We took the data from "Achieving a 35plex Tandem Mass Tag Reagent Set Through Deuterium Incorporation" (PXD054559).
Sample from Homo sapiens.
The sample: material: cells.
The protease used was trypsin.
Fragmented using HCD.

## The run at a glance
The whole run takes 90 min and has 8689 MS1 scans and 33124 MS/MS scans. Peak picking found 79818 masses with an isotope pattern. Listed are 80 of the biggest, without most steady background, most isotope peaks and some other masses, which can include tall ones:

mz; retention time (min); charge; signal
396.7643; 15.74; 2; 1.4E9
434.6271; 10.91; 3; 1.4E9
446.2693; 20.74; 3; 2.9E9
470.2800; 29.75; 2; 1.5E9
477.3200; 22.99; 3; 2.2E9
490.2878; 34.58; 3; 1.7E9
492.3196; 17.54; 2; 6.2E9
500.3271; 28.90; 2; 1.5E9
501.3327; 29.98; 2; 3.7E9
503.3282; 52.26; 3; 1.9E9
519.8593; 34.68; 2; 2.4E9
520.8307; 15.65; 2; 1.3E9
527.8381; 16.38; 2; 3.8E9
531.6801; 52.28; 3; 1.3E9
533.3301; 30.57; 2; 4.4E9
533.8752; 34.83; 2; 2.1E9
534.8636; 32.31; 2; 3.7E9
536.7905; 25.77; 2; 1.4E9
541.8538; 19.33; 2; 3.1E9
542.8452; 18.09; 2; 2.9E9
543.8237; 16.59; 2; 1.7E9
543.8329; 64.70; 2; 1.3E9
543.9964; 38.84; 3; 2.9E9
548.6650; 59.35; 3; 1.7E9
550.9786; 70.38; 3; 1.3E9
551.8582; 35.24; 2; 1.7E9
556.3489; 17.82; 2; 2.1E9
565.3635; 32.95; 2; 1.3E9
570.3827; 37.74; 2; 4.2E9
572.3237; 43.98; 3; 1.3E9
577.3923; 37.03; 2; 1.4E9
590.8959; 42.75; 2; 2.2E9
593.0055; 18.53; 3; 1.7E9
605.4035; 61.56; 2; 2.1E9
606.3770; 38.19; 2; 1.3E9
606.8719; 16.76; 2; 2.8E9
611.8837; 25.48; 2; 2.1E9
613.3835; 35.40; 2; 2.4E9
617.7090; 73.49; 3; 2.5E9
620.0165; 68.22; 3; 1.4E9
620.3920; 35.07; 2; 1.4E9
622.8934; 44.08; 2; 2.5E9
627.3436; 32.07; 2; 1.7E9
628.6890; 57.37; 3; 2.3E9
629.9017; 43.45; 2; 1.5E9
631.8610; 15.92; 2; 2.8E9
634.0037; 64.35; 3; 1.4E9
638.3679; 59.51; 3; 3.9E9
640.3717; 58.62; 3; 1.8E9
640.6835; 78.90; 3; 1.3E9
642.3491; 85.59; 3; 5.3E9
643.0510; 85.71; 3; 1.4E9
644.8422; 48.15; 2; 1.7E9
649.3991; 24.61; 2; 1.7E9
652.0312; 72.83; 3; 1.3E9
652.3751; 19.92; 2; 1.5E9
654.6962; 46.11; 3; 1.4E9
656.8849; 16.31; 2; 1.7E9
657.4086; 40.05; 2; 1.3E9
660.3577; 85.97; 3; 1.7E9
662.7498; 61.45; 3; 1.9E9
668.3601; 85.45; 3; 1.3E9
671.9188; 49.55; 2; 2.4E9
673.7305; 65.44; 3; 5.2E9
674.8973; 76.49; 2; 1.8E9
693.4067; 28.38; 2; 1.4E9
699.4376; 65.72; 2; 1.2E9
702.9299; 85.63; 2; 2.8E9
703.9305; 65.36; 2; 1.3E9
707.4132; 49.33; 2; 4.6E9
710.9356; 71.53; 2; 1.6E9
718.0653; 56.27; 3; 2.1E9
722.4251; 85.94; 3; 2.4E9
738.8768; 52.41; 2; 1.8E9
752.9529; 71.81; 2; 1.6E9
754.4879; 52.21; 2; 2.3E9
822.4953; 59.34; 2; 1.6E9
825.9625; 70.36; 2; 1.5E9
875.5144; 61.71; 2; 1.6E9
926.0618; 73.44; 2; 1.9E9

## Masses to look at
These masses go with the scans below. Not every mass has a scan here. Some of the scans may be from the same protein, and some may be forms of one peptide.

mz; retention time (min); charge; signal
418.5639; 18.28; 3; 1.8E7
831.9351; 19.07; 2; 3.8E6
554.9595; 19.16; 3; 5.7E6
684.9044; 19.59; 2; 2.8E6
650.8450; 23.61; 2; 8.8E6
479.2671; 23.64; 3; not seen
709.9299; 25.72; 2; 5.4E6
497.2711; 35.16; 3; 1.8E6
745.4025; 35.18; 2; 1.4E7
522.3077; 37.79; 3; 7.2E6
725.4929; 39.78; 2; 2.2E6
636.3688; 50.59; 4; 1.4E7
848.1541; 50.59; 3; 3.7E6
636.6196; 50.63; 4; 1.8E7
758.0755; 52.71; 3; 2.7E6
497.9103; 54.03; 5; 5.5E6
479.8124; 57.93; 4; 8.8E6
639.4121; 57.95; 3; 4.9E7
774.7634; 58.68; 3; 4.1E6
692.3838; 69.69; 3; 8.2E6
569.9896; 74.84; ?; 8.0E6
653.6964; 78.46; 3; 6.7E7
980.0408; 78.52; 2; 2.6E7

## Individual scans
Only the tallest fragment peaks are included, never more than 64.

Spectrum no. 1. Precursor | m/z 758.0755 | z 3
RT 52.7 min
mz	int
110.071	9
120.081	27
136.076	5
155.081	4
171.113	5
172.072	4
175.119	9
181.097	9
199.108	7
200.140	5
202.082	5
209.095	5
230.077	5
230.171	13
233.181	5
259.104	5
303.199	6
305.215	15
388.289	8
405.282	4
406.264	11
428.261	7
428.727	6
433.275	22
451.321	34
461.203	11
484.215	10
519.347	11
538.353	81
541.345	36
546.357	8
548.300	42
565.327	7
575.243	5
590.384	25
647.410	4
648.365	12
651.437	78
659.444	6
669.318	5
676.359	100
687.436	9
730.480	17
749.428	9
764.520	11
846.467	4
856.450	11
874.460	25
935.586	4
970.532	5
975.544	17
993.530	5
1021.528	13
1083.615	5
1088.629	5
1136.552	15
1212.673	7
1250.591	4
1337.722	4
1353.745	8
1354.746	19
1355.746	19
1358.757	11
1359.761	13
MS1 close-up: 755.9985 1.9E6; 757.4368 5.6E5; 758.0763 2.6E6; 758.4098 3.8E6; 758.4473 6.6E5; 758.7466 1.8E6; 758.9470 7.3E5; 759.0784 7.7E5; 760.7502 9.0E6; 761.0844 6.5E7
Proposed sequence: (tmtpro)-QDQPTFDNSGNILSK(tmtpro)
How sure: 99%
Peak identities: y(1) = 451.321 | y(2) = 538.353 | y(3) = 651.437 | y(4) = 764.520 | y(6) = 935.586 | b(1) = 433.275 | b(2) = 548.300 | b(3) = 676.359 | b(5) = 874.460 | b(6) = 1021.528 | b(7) = 1136.552 | b(8) = 1250.591 | b(5)-H2O = 856.450 | a(1) = 405.282 | a(3) = 648.365 | a(5) = 846.467 | a(6) = 993.530 | PT-CO internal = 171.113 | GN internal = 172.072 | PT-H2O internal = 181.097 | PT internal = 199.108 | NS internal = 202.082 | DN internal = 230.077 | NSG internal = 259.104 | PTFD internal = 461.203 | PTFDN internal = 575.243 | immonium F = 120.081 | tag ion = 305.215

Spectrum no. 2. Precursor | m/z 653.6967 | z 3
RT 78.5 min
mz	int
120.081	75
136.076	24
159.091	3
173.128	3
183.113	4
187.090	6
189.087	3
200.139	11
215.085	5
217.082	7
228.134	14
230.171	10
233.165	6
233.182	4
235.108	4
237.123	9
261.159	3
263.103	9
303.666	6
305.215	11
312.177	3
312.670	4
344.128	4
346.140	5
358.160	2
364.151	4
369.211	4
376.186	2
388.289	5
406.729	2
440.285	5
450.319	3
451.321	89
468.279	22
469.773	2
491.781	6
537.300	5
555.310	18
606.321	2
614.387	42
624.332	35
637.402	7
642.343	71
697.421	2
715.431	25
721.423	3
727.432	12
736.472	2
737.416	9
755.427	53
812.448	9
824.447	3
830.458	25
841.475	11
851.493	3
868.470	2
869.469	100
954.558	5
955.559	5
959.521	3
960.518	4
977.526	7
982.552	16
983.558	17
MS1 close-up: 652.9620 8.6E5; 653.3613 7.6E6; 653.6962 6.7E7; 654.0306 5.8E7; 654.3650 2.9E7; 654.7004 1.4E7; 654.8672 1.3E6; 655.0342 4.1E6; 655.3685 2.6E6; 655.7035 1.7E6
Proposed sequence: (tmtpro)-YSSLNLFDTYK(tmtpro)
How sure: 99%
Peak identities: y(1) = 451.321 | y(2) = 614.387 | y(3) = 715.431 | y(4) = 830.458 | y(5) = 977.526 | b(1) = 468.279 | b(2) = 555.310 | b(3) = 642.343 | b(4) = 755.427 | b(5) = 869.469 | b(6) = 982.552 | y(3)-H2O = 697.421 | y(4)-H2O = 812.448 | y(4)-H2O 2+ = 406.729 | y(5)-H2O = 959.521 | b(2)-H2O = 537.300 | b(3)-H2O = 624.332 | b(4)-H2O = 737.416 | a(1) = 440.285 | a(4) = 727.432 | a(5) = 841.475 | a(6) = 954.558 | DT-CO internal = 189.087 | LN-CO internal = 200.139 | DT internal = 217.082 | LN internal = 228.134 | LF-CO internal = 233.165 | FD-CO internal = 235.108 | LF internal = 261.159 | FD internal = 263.103 | FDT-H2O internal = 346.140 | FDT internal = 364.151 | LFD internal = 376.186 | immonium F = 120.081 | immonium Y = 136.076 | tag ion = 305.215 | a(6) isotope = 955.559 | b(6) isotope = 983.558

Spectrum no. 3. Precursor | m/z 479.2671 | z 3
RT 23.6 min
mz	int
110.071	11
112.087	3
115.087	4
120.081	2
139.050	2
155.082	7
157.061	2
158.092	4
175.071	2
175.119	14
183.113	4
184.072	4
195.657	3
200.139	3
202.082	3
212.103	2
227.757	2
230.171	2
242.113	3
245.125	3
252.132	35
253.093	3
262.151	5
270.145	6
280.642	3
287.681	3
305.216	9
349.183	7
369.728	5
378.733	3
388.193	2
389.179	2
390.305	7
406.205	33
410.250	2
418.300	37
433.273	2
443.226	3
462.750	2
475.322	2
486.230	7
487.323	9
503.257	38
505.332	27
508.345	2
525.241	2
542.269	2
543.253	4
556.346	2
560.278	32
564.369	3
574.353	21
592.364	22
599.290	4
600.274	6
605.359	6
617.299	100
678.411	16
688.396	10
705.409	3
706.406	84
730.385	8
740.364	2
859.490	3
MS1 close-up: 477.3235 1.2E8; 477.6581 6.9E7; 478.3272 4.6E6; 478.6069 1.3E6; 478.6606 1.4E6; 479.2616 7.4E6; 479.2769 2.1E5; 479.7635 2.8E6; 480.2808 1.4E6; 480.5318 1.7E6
Proposed sequence: (tmtpro)-LSSNLGGPGSSR
How sure: 99%
Peak identities: y(1) = 175.119 | y(2) = 262.151 | y(3) = 349.183 | y(4) = 406.205 | y(5) = 503.257 | y(5) 2+ = 252.132 | y(6) = 560.278 | y(6) 2+ = 280.642 | y(7) = 617.299 | y(8) = 730.385 | b(1) = 418.300 | b(2) = 505.332 | b(3) = 592.364 | b(4) = 706.406 | y(1)-NH3 = 158.092 | y(2)-NH3 = 245.125 | y(4)-H2O = 388.193 | y(4)-NH3 = 389.179 | y(5)-NH3 = 486.230 | y(6)-H2O = 542.269 | y(6)-NH3 = 543.253 | y(7)-H2O = 599.290 | y(7)-NH3 = 600.274 | b(2)-H2O = 487.323 | b(3)-H2O = 574.353 | b(4)-H2O = 688.396 | b(6)-NH3 = 859.490 | a(1) = 390.305 | a(3) = 564.369 | a(4) = 678.411 | GP internal = 155.082 | SS-H2O internal = 157.061 | SS internal = 175.071 | SN-H2O internal = 184.072 | SN internal = 202.082 | GGP internal = 212.103 | PGS internal = 242.113 | immonium R-NH3 = 112.087 | tag ion = 305.216

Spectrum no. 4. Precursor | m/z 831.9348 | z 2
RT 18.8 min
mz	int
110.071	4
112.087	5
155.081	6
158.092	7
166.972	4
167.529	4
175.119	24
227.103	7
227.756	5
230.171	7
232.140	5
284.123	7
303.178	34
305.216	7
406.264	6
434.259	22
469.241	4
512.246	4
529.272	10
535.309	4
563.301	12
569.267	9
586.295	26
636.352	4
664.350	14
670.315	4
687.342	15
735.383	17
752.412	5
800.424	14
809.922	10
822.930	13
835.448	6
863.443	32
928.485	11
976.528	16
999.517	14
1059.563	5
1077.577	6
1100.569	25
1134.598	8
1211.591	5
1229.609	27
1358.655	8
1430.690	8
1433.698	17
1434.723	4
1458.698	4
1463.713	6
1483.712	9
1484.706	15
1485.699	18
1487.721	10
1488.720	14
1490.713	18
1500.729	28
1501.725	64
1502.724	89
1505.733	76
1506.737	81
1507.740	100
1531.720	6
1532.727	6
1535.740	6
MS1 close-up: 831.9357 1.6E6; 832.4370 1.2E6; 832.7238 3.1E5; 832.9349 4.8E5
Proposed sequence: (tmtpro)-EETAQLTGPEAGR
How sure: 99%
Peak identities: y(1) = 175.119 | y(2) = 232.140 | y(3) = 303.178 | y(5) = 529.272 | y(6) = 586.295 | y(7) = 687.342 | y(8) = 800.424 | y(9) = 928.485 | y(10) = 999.517 | y(11) = 1100.569 | y(12) = 1229.609 | b(1) = 434.259 | b(2) = 563.301 | b(3) = 664.350 | b(4) = 735.383 | b(5) = 863.443 | b(6) = 976.528 | b(7) = 1077.577 | b(8) = 1134.598 | y(1)-NH3 = 158.092 | y(5)-NH3 = 512.246 | y(6)-NH3 = 569.267 | y(7)-NH3 = 670.315 | y(12)-H2O = 1211.591 | b(7)-H2O = 1059.563 | a(1) = 406.264 | a(2) = 535.309 | a(3) = 636.352 | a(5) = 835.448 | parent-H2O 2+ = 822.930 | GPE internal = 284.123 | immonium R-NH3 = 112.087 | tag ion = 305.216

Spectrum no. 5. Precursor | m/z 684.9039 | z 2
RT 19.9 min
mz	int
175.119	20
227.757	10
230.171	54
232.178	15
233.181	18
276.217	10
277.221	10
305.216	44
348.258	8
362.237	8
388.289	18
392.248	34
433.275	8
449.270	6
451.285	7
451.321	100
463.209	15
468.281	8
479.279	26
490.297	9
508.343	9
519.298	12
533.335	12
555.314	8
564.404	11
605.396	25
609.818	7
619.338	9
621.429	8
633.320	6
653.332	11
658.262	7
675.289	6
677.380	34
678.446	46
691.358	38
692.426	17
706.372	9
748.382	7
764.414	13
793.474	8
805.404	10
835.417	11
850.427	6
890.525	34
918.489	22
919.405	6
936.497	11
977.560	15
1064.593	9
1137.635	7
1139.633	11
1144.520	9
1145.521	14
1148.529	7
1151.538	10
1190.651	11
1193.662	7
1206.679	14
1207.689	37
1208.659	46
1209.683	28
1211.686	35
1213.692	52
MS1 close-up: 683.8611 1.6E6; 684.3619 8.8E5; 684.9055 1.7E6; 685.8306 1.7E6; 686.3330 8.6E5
Proposed sequence: (tmtpro)-SSPDGGLK(tmtpro)
How sure: 99%
Peak identities: y(1) = 451.321 | y(2) = 564.404 | y(3) = 621.429 | y(4) = 678.446 | y(5) = 793.474 | y(6) = 890.525 | y(7) = 977.560 | b(1) = 392.248 | b(2) = 479.279 | b(4) = 691.358 | b(5) = 748.382 | b(6) = 805.404 | b(7) = 918.489 | a(2) = 451.285 | tag ion = 305.216

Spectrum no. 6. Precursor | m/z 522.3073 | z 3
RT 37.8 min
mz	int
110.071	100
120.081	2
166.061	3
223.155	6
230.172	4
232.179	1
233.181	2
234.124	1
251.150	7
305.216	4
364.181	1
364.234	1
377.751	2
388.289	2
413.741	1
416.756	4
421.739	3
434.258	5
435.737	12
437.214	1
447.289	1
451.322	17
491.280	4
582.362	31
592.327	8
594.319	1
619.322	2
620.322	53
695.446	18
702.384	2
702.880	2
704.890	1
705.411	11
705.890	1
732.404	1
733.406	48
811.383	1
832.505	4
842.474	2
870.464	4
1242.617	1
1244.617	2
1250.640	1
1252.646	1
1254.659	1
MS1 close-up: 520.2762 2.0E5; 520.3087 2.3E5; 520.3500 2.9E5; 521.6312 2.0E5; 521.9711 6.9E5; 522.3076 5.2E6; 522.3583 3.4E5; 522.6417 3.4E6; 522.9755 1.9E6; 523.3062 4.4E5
Proposed sequence: (tmtpro)-EGEIHLMK(tmtpro)
How sure: 99%
Peak identities: y(1) = 451.322 | y(2) = 582.362 | y(3) = 695.446 | y(4) = 832.505 | y(4) 2+ = 416.756 | b(1) = 434.258 | b(2) = 491.280 | b(3) = 620.322 | b(4) = 733.406 | b(5) = 870.464 | b(5) 2+ = 435.737 | a(3) = 592.327 | a(4) = 705.411 | a(5) = 842.474 | IH-CO internal = 223.155 | IH internal = 251.150 | IHL internal = 364.234 | GEIH internal = 437.214 | immonium H = 110.071 | tag ion = 305.216

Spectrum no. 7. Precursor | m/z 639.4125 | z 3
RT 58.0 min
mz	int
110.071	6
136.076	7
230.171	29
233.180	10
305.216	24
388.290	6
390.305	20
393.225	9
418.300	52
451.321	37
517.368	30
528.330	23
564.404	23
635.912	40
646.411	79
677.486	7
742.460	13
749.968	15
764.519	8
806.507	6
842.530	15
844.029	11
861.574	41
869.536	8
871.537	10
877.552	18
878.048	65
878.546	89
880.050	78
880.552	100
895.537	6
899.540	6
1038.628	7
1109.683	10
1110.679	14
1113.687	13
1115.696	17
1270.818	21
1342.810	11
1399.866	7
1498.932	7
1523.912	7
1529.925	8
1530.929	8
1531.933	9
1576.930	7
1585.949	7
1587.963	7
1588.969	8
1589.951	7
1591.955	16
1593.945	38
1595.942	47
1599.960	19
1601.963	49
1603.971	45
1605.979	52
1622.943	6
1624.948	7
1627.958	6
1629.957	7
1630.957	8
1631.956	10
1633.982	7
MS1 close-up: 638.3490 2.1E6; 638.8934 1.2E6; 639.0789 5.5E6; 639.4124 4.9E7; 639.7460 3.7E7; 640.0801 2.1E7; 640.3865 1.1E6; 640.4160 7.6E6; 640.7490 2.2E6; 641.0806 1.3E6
Proposed sequence: (tmtpro)-LVEPVGRPSILK(tmtpro)
How sure: 99%
Peak identities: y(1) = 451.321 | y(2) = 564.404 | y(3) = 677.486 | y(4) = 764.519 | y(5) = 861.574 | y(9) = 1270.818 | y(9) 2+ = 635.912 | y(10) = 1399.866 | y(11) = 1498.932 | y(11) 2+ = 749.968 | b(1) = 418.300 | b(2) = 517.368 | b(3) = 646.411 | b(5) = 842.530 | b(7) 2+ = 528.330 | b(7)-NH3 = 1038.628 | a(1) = 390.305 | tag ion = 305.216

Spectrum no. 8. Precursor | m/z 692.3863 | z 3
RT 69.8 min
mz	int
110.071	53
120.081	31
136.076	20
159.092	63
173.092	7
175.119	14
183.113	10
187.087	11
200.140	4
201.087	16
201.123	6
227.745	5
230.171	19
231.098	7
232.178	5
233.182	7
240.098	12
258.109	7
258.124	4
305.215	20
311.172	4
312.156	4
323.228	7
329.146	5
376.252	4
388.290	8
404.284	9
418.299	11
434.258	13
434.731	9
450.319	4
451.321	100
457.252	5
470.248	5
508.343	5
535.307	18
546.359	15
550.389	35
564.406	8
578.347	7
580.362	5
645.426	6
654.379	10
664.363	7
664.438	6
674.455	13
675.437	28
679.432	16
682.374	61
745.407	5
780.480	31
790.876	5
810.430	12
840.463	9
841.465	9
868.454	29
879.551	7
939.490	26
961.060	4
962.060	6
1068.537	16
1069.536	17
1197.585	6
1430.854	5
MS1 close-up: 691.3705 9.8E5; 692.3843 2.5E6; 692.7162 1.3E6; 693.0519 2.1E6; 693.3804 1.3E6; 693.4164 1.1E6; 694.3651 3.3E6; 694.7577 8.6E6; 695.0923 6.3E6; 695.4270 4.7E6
Proposed sequence: (tmtpro)-ETFWAEQVTEVK(tmtpro)
How sure: 99%
Peak identities: y(1) = 451.321 | y(2) = 550.389 | y(3) = 679.432 | y(4) = 780.480 | y(5) = 879.551 | b(1) = 434.258 | b(2) = 535.307 | b(3) = 682.374 | b(4) = 868.454 | b(5) = 939.490 | b(6) = 1068.537 | b(3)-H2O = 664.363 | a(3) = 654.379 | a(4) = 840.463 | AE-CO internal = 173.092 | VT-H2O internal = 183.113 | AE internal = 201.087 | VT internal = 201.123 | TE internal = 231.098 | EQ-H2O internal = 240.098 | EQ internal = 258.109 | WA internal = 258.124 | AEQ internal = 329.146 | immonium F = 120.081 | immonium W = 159.092 | tag ion = 305.215 | a(4) isotope = 841.465 | b(6) isotope = 1069.536

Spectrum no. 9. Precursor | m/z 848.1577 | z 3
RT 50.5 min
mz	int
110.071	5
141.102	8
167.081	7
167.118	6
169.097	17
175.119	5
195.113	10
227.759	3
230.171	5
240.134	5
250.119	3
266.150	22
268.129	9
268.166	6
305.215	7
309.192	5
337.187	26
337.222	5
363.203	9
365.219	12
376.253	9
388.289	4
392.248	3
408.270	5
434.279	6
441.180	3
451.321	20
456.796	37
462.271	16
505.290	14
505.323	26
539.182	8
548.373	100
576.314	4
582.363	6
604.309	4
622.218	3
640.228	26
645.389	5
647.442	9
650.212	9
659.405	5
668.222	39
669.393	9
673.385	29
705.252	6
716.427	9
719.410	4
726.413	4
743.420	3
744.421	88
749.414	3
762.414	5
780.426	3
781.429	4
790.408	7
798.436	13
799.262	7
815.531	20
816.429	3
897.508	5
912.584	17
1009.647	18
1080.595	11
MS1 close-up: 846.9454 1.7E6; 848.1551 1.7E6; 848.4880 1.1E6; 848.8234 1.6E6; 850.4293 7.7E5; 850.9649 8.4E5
Proposed sequence: (tmtpro)-AEPAAPPAAPSTPAPPPAVPK(tmtpro)
How sure: 99%
Peak identities: y(1) = 451.321 | y(2) = 548.373 | y(3) = 647.442 | y(5) = 815.531 | y(5) 2+ = 408.270 | y(6) = 912.584 | y(6) 2+ = 456.796 | y(7) = 1009.647 | y(7) 2+ = 505.323 | b(1) = 376.253 | b(2) = 505.290 | b(4) = 673.385 | b(5) = 744.421 | b(9) = 1080.595 | b(5)-H2O = 726.413 | a(4) = 645.389 | a(5) = 716.427 | PA-CO internal = 141.102 | PP-CO internal = 167.118 | PA internal = 169.097 | PP internal = 195.113 | PAA internal = 240.134 | APP internal = 266.150 | PAV internal = 268.166 | PAAP internal = 337.187 | PAPP internal = 363.203 | PPAV internal = 365.219 | PPPAV internal = 462.271 | tag ion = 305.215

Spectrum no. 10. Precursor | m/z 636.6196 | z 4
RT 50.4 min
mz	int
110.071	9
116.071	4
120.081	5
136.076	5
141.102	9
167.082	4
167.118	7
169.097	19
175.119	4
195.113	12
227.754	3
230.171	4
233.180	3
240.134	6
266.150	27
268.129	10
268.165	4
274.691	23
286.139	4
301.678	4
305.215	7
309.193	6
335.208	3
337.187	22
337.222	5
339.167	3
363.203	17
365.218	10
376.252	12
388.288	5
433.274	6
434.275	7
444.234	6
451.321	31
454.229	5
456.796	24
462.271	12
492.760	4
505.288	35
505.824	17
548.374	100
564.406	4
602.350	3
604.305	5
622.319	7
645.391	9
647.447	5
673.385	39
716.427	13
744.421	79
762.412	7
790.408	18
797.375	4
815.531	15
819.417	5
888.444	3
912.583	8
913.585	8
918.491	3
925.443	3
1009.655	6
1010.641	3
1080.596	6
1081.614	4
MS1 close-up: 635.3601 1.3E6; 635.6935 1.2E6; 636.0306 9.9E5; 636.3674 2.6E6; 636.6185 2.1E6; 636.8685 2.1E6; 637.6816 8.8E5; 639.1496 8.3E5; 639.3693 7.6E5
Proposed sequence: (tmtpro)-AEPAAPPAAPSTPAPPPAVPK(tmtpro) at M+1
How sure: 99%
Peak identities: y(1) = 451.321 | y(2) = 548.374 | y(2) 2+ = 274.691 | y(3) = 647.447 | y(5) = 815.531 | y(6) = 912.583 | y(6) 2+ = 456.796 | b(1) = 376.252 | b(3) = 602.350 | b(4) = 673.385 | b(5) = 744.421 | b(9) = 1080.596 | a(4) = 645.391 | a(5) = 716.427 | PA-CO internal = 141.102 | PP-CO internal = 167.118 | PA internal = 169.097 | PP internal = 195.113 | PAA internal = 240.134 | APP internal = 266.150 | PST-H2O internal = 268.129 | PAV internal = 268.165 | PST internal = 286.139 | PAAP internal = 337.187 | PAPP internal = 363.203 | PPAV internal = 365.218 | PSTPA internal = 454.229 | PPPAV internal = 462.271 | tag ion = 305.215 | y(6) isotope = 913.585

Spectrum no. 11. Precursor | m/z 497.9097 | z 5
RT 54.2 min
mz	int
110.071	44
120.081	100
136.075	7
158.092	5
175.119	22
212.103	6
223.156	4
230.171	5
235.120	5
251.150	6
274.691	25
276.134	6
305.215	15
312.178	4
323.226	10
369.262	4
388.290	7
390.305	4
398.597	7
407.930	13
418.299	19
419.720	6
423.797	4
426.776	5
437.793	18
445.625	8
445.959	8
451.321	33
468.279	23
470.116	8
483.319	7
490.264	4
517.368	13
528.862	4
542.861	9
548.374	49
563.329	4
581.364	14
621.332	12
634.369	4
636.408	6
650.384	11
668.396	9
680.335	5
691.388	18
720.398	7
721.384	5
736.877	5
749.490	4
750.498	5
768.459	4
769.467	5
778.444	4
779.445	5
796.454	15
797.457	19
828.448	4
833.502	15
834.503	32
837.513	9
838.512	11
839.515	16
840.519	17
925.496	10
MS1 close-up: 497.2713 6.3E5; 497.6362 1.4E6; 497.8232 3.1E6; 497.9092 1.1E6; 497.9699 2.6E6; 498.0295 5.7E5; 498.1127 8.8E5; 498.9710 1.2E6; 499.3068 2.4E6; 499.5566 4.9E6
Proposed sequence: (tmtpro)-K(tmtpro)HPLHLLIPHGAFQIR
How sure: 99%
Peak identities: y(1) = 175.119 | y(4) = 563.329 | y(5) = 634.369 | y(6) = 691.388 | y(7) = 828.448 | y(8) = 925.496 | b(1) 2+ = 369.262 | b(2) 2+ = 437.793 | b(4) 2+ = 542.861 | b(5) 3+ = 407.930 | b(6) 3+ = 445.625 | b(7) 3+ = 483.319 | y(1)-NH3 = 158.092 | GAF internal = 276.134 | immonium H = 110.071 | immonium F = 120.081 | tag ion = 305.215 | b(6) 3+ isotope = 445.959

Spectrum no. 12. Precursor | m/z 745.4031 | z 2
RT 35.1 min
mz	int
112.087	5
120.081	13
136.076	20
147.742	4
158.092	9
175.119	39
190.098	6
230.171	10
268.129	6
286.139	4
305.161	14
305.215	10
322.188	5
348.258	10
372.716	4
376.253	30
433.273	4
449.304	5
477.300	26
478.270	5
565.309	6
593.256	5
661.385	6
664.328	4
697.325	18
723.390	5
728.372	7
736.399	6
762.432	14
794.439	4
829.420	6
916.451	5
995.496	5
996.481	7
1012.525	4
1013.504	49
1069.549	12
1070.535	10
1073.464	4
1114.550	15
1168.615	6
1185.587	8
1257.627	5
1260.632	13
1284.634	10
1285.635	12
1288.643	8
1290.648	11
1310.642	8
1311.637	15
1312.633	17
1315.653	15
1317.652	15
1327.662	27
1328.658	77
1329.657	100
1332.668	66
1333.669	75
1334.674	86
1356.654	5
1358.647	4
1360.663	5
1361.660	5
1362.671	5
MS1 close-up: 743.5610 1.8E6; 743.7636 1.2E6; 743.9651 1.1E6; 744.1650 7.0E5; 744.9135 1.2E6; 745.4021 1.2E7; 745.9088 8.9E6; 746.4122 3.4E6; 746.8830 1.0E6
Proposed sequence: (tmtpro)-ATPSTYSGVFR
How sure: 99%
Peak identities: y(1) = 175.119 | y(2) = 322.188 | y(5) = 565.309 | y(6) = 728.372 | y(7) = 829.420 | y(8) = 916.451 | y(9) = 1013.504 | y(10) = 1114.550 | b(1) = 376.253 | b(2) = 477.300 | b(4) = 661.385 | b(5) = 762.432 | b(7) = 1012.525 | b(8) = 1069.549 | b(9) = 1168.615 | y(1)-NH3 = 158.092 | y(2)-NH3 = 305.161 | y(9)-H2O = 995.496 | y(9)-NH3 = 996.481 | a(1) = 348.258 | a(2) = 449.304 | parent-H2O 2+ = 736.399 | TPS-H2O internal = 268.129 | TPS internal = 286.139 | PSTYSG internal = 593.256 | immonium R-NH3 = 112.087 | immonium F = 120.081 | immonium Y = 136.076 | tag ion = 305.215

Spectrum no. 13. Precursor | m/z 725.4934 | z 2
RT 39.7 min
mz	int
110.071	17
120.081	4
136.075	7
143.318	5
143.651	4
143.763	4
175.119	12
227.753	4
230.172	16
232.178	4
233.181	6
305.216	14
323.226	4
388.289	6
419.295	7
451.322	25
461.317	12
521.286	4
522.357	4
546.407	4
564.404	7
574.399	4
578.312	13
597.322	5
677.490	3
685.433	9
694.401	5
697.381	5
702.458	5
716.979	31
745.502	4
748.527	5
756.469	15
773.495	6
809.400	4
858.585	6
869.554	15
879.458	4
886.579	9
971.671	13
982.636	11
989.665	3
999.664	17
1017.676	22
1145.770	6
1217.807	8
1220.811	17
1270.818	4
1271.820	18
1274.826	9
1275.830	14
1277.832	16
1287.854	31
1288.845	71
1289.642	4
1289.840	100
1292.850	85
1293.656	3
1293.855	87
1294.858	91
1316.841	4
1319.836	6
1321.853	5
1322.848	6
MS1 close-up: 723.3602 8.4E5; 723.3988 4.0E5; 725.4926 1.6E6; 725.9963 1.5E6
Proposed sequence: (tmtpro)-RIQALLK(tmtpro)
How sure: 40%
Lower-ranked matches: (tmtpro)-RLQALLK(tmtpro) - 40%; (tmtpro)-RLQAIIK(tmtpro) - 15%
Mass alone cannot separate the I and L versions.
Peak identities for the first candidate: y(1) = 451.322 | y(2) = 564.404 | y(3) = 677.490 | y(4) = 748.527 | y(6) = 989.665 | b(1) = 461.317 | b(2) = 574.399 | b(3) = 702.458 | b(4) = 773.495 | b(5) = 886.579 | b(6) = 999.664 | b(3)-NH3 = 685.433 | b(4)-NH3 = 756.469 | b(5)-NH3 = 869.554 | b(6)-NH3 = 982.636 | a(2) = 546.407 | a(4) = 745.502 | a(5) = 858.585 | a(6) = 971.671 | parent-NH3 2+ = 716.979 | tag ion = 305.216

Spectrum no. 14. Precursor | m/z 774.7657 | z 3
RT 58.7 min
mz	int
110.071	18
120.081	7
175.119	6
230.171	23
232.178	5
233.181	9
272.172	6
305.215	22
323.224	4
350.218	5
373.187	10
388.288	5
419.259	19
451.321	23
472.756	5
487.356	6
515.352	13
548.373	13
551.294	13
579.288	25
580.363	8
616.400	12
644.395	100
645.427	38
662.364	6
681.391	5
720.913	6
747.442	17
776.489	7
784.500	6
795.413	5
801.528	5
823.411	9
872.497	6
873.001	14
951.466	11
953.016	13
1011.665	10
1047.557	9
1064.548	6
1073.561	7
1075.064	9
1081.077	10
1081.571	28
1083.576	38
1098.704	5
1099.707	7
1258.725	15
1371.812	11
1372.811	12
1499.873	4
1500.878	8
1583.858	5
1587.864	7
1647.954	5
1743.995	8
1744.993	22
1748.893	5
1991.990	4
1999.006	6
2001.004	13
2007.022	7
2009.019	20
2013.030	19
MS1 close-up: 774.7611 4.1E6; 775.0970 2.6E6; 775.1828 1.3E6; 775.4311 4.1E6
Proposed sequence: (tmtpro)-NC(cam)PFQLC(cam)SPIRPPK(tmtpro)
How sure: 99%
Peak identities: y(1) = 451.321 | y(2) = 548.373 | y(3) = 645.427 | y(4) = 801.528 | y(6) = 1011.665 | y(7) = 1098.704 | y(8) = 1258.725 | y(9) = 1371.812 | y(10) = 1499.873 | y(12) = 1743.995 | y(12) 2+ = 872.497 | b(1) = 419.259 | b(2) = 579.288 | b(4) = 823.411 | b(5) = 951.466 | b(6) = 1064.548 | y(4)-NH3 = 784.500 | a(2) = 551.294 | a(4) = 795.413 | PFQ internal = 373.187 | immonium F = 120.081 | tag ion = 305.215 | y(7) isotope = 1099.707 | y(9) isotope = 1372.811

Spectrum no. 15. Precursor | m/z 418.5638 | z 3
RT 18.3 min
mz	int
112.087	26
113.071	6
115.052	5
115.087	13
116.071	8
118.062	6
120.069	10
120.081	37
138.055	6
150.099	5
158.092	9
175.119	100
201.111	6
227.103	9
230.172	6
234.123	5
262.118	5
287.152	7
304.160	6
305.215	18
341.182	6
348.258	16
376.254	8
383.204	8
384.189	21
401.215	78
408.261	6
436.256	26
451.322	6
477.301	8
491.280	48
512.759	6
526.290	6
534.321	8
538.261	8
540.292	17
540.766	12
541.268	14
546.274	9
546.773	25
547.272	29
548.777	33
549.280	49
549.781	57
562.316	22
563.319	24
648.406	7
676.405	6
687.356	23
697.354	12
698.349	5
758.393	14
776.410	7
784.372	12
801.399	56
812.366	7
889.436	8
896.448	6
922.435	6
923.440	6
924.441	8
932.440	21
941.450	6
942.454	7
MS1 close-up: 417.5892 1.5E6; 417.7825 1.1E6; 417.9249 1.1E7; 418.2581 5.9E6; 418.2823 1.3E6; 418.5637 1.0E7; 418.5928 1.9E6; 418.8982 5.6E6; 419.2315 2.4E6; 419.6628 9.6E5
Proposed sequence: (tmtpro)-MNFRPER
How sure: 99%
Peak identities: y(1) = 175.119 | y(2) = 304.160 | y(3) = 401.215 | y(3) 2+ = 201.111 | b(1) = 436.256 | b(6) 2+ = 540.292 | y(1)-NH3 = 158.092 | y(3)-H2O = 383.204 | y(3)-NH3 = 384.189 | y(5)-NH3 = 687.356 | y(6)-NH3 = 801.399 | a(1) = 408.261 | immonium R-NH3 = 112.087 | immonium F = 120.081 | tag ion = 305.215

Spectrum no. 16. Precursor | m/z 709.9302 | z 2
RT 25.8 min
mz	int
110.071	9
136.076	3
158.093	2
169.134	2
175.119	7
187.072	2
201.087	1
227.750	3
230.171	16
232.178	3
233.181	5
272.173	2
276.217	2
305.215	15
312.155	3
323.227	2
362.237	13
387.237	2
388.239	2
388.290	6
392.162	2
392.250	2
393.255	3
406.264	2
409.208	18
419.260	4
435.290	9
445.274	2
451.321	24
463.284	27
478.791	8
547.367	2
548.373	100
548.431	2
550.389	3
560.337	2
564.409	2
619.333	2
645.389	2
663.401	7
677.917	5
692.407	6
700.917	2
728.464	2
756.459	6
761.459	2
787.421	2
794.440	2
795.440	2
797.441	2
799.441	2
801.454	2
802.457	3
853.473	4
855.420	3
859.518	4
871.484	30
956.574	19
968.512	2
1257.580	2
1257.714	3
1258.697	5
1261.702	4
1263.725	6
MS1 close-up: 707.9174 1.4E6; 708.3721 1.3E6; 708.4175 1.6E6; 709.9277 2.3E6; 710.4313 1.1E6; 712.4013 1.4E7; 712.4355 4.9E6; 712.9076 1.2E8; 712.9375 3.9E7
Proposed sequence: (tmtpro)-GTPPVDPK(tmtpro)
How sure: 99%
Peak identities: y(1) = 451.321 | y(2) = 548.373 | y(3) = 663.401 | y(5) = 859.518 | y(6) = 956.574 | y(6) 2+ = 478.791 | b(1) = 362.237 | b(2) = 463.284 | b(3) = 560.337 | b(5) = 756.459 | b(6) = 871.484 | y(3)-H2O = 645.389 | b(2)-H2O = 445.274 | b(6)-H2O = 853.473 | a(2) = 435.290 | a(5) = 728.464 | PVD internal = 312.155 | PPVD internal = 409.208 | tag ion = 305.215

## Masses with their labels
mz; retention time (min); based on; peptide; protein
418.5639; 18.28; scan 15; (tmtpro)-MNFRPER; PREPL
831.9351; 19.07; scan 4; (tmtpro)-EETAQLTGPEAGR; PRRC2A
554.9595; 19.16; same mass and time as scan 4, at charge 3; (tmtpro)-EETAQLTGPEAGR; PRRC2A
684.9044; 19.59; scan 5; (tmtpro)-SSPDGGLK(tmtpro); PRRC2A
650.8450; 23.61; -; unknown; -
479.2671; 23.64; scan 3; (tmtpro)-LSSNLGGPGSSR; PRRC2A
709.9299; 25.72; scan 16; (tmtpro)-GTPPVDPK(tmtpro); PRRC2A
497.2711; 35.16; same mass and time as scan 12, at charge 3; (tmtpro)-ATPSTYSGVFR; PRRC2A
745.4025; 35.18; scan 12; (tmtpro)-ATPSTYSGVFR; PRRC2A
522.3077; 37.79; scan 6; (tmtpro)-EGEIHLMK(tmtpro); SYNE2
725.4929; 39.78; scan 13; (tmtpro)-RIQALLK(tmtpro) (I or L uncertain); SYNE2 (or a close relative)
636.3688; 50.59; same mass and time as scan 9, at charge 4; (tmtpro)-AEPAAPPAAPSTPAPPPAVPK(tmtpro); PRRC2A
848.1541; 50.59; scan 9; (tmtpro)-AEPAAPPAAPSTPAPPPAVPK(tmtpro); PRRC2A
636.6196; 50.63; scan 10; (tmtpro)-AEPAAPPAAPSTPAPPPAVPK(tmtpro) at M+1; PRRC2A
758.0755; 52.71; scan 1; (tmtpro)-QDQPTFDNSGNILSK(tmtpro); SYNE2
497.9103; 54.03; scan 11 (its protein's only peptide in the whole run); (tmtpro)-K(tmtpro)HPLHLLIPHGAFQIR; RLIG1 (rests on one peptide)
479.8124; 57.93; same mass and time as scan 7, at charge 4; (tmtpro)-LVEPVGRPSILK(tmtpro); PRRC2A
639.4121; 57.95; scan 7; (tmtpro)-LVEPVGRPSILK(tmtpro); PRRC2A
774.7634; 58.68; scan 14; (tmtpro)-NC(cam)PFQLC(cam)SPIRPPK(tmtpro); PREPL
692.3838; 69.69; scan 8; (tmtpro)-ETFWAEQVTEVK(tmtpro); SYNE2
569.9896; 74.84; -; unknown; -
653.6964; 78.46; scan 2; (tmtpro)-YSSLNLFDTYK(tmtpro); PRRC2A
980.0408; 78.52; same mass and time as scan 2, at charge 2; (tmtpro)-YSSLNLFDTYK(tmtpro); PRRC2A

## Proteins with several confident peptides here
- Scans 1, 6, 8 and 13: 4 peptides of Nesprin-2 (SYNE2, Q8WXH0). These scans cover residues 678-692, 1364-1371, 4809-4820 and 4938-4944 of its 6885 residues. 1 of the peptides could also come from a close relative.
- Scans 2, 3, 4, 5, 7, 9, 10, 12 and 16: 8 peptides of Protein PRRC2A (PRRC2A, P48634). These scans cover residues 17-27, 297-308, 506-526, 781-788, 888-900, 1670-1677, 2064-2075 and 2092-2102 of its 2157 residues.
- Scans 14 and 15: 2 peptides of Prolyl endopeptidase-like (PREPL, Q4J6C6). These scans cover residues 403-416 and 488-494 of its 727 residues.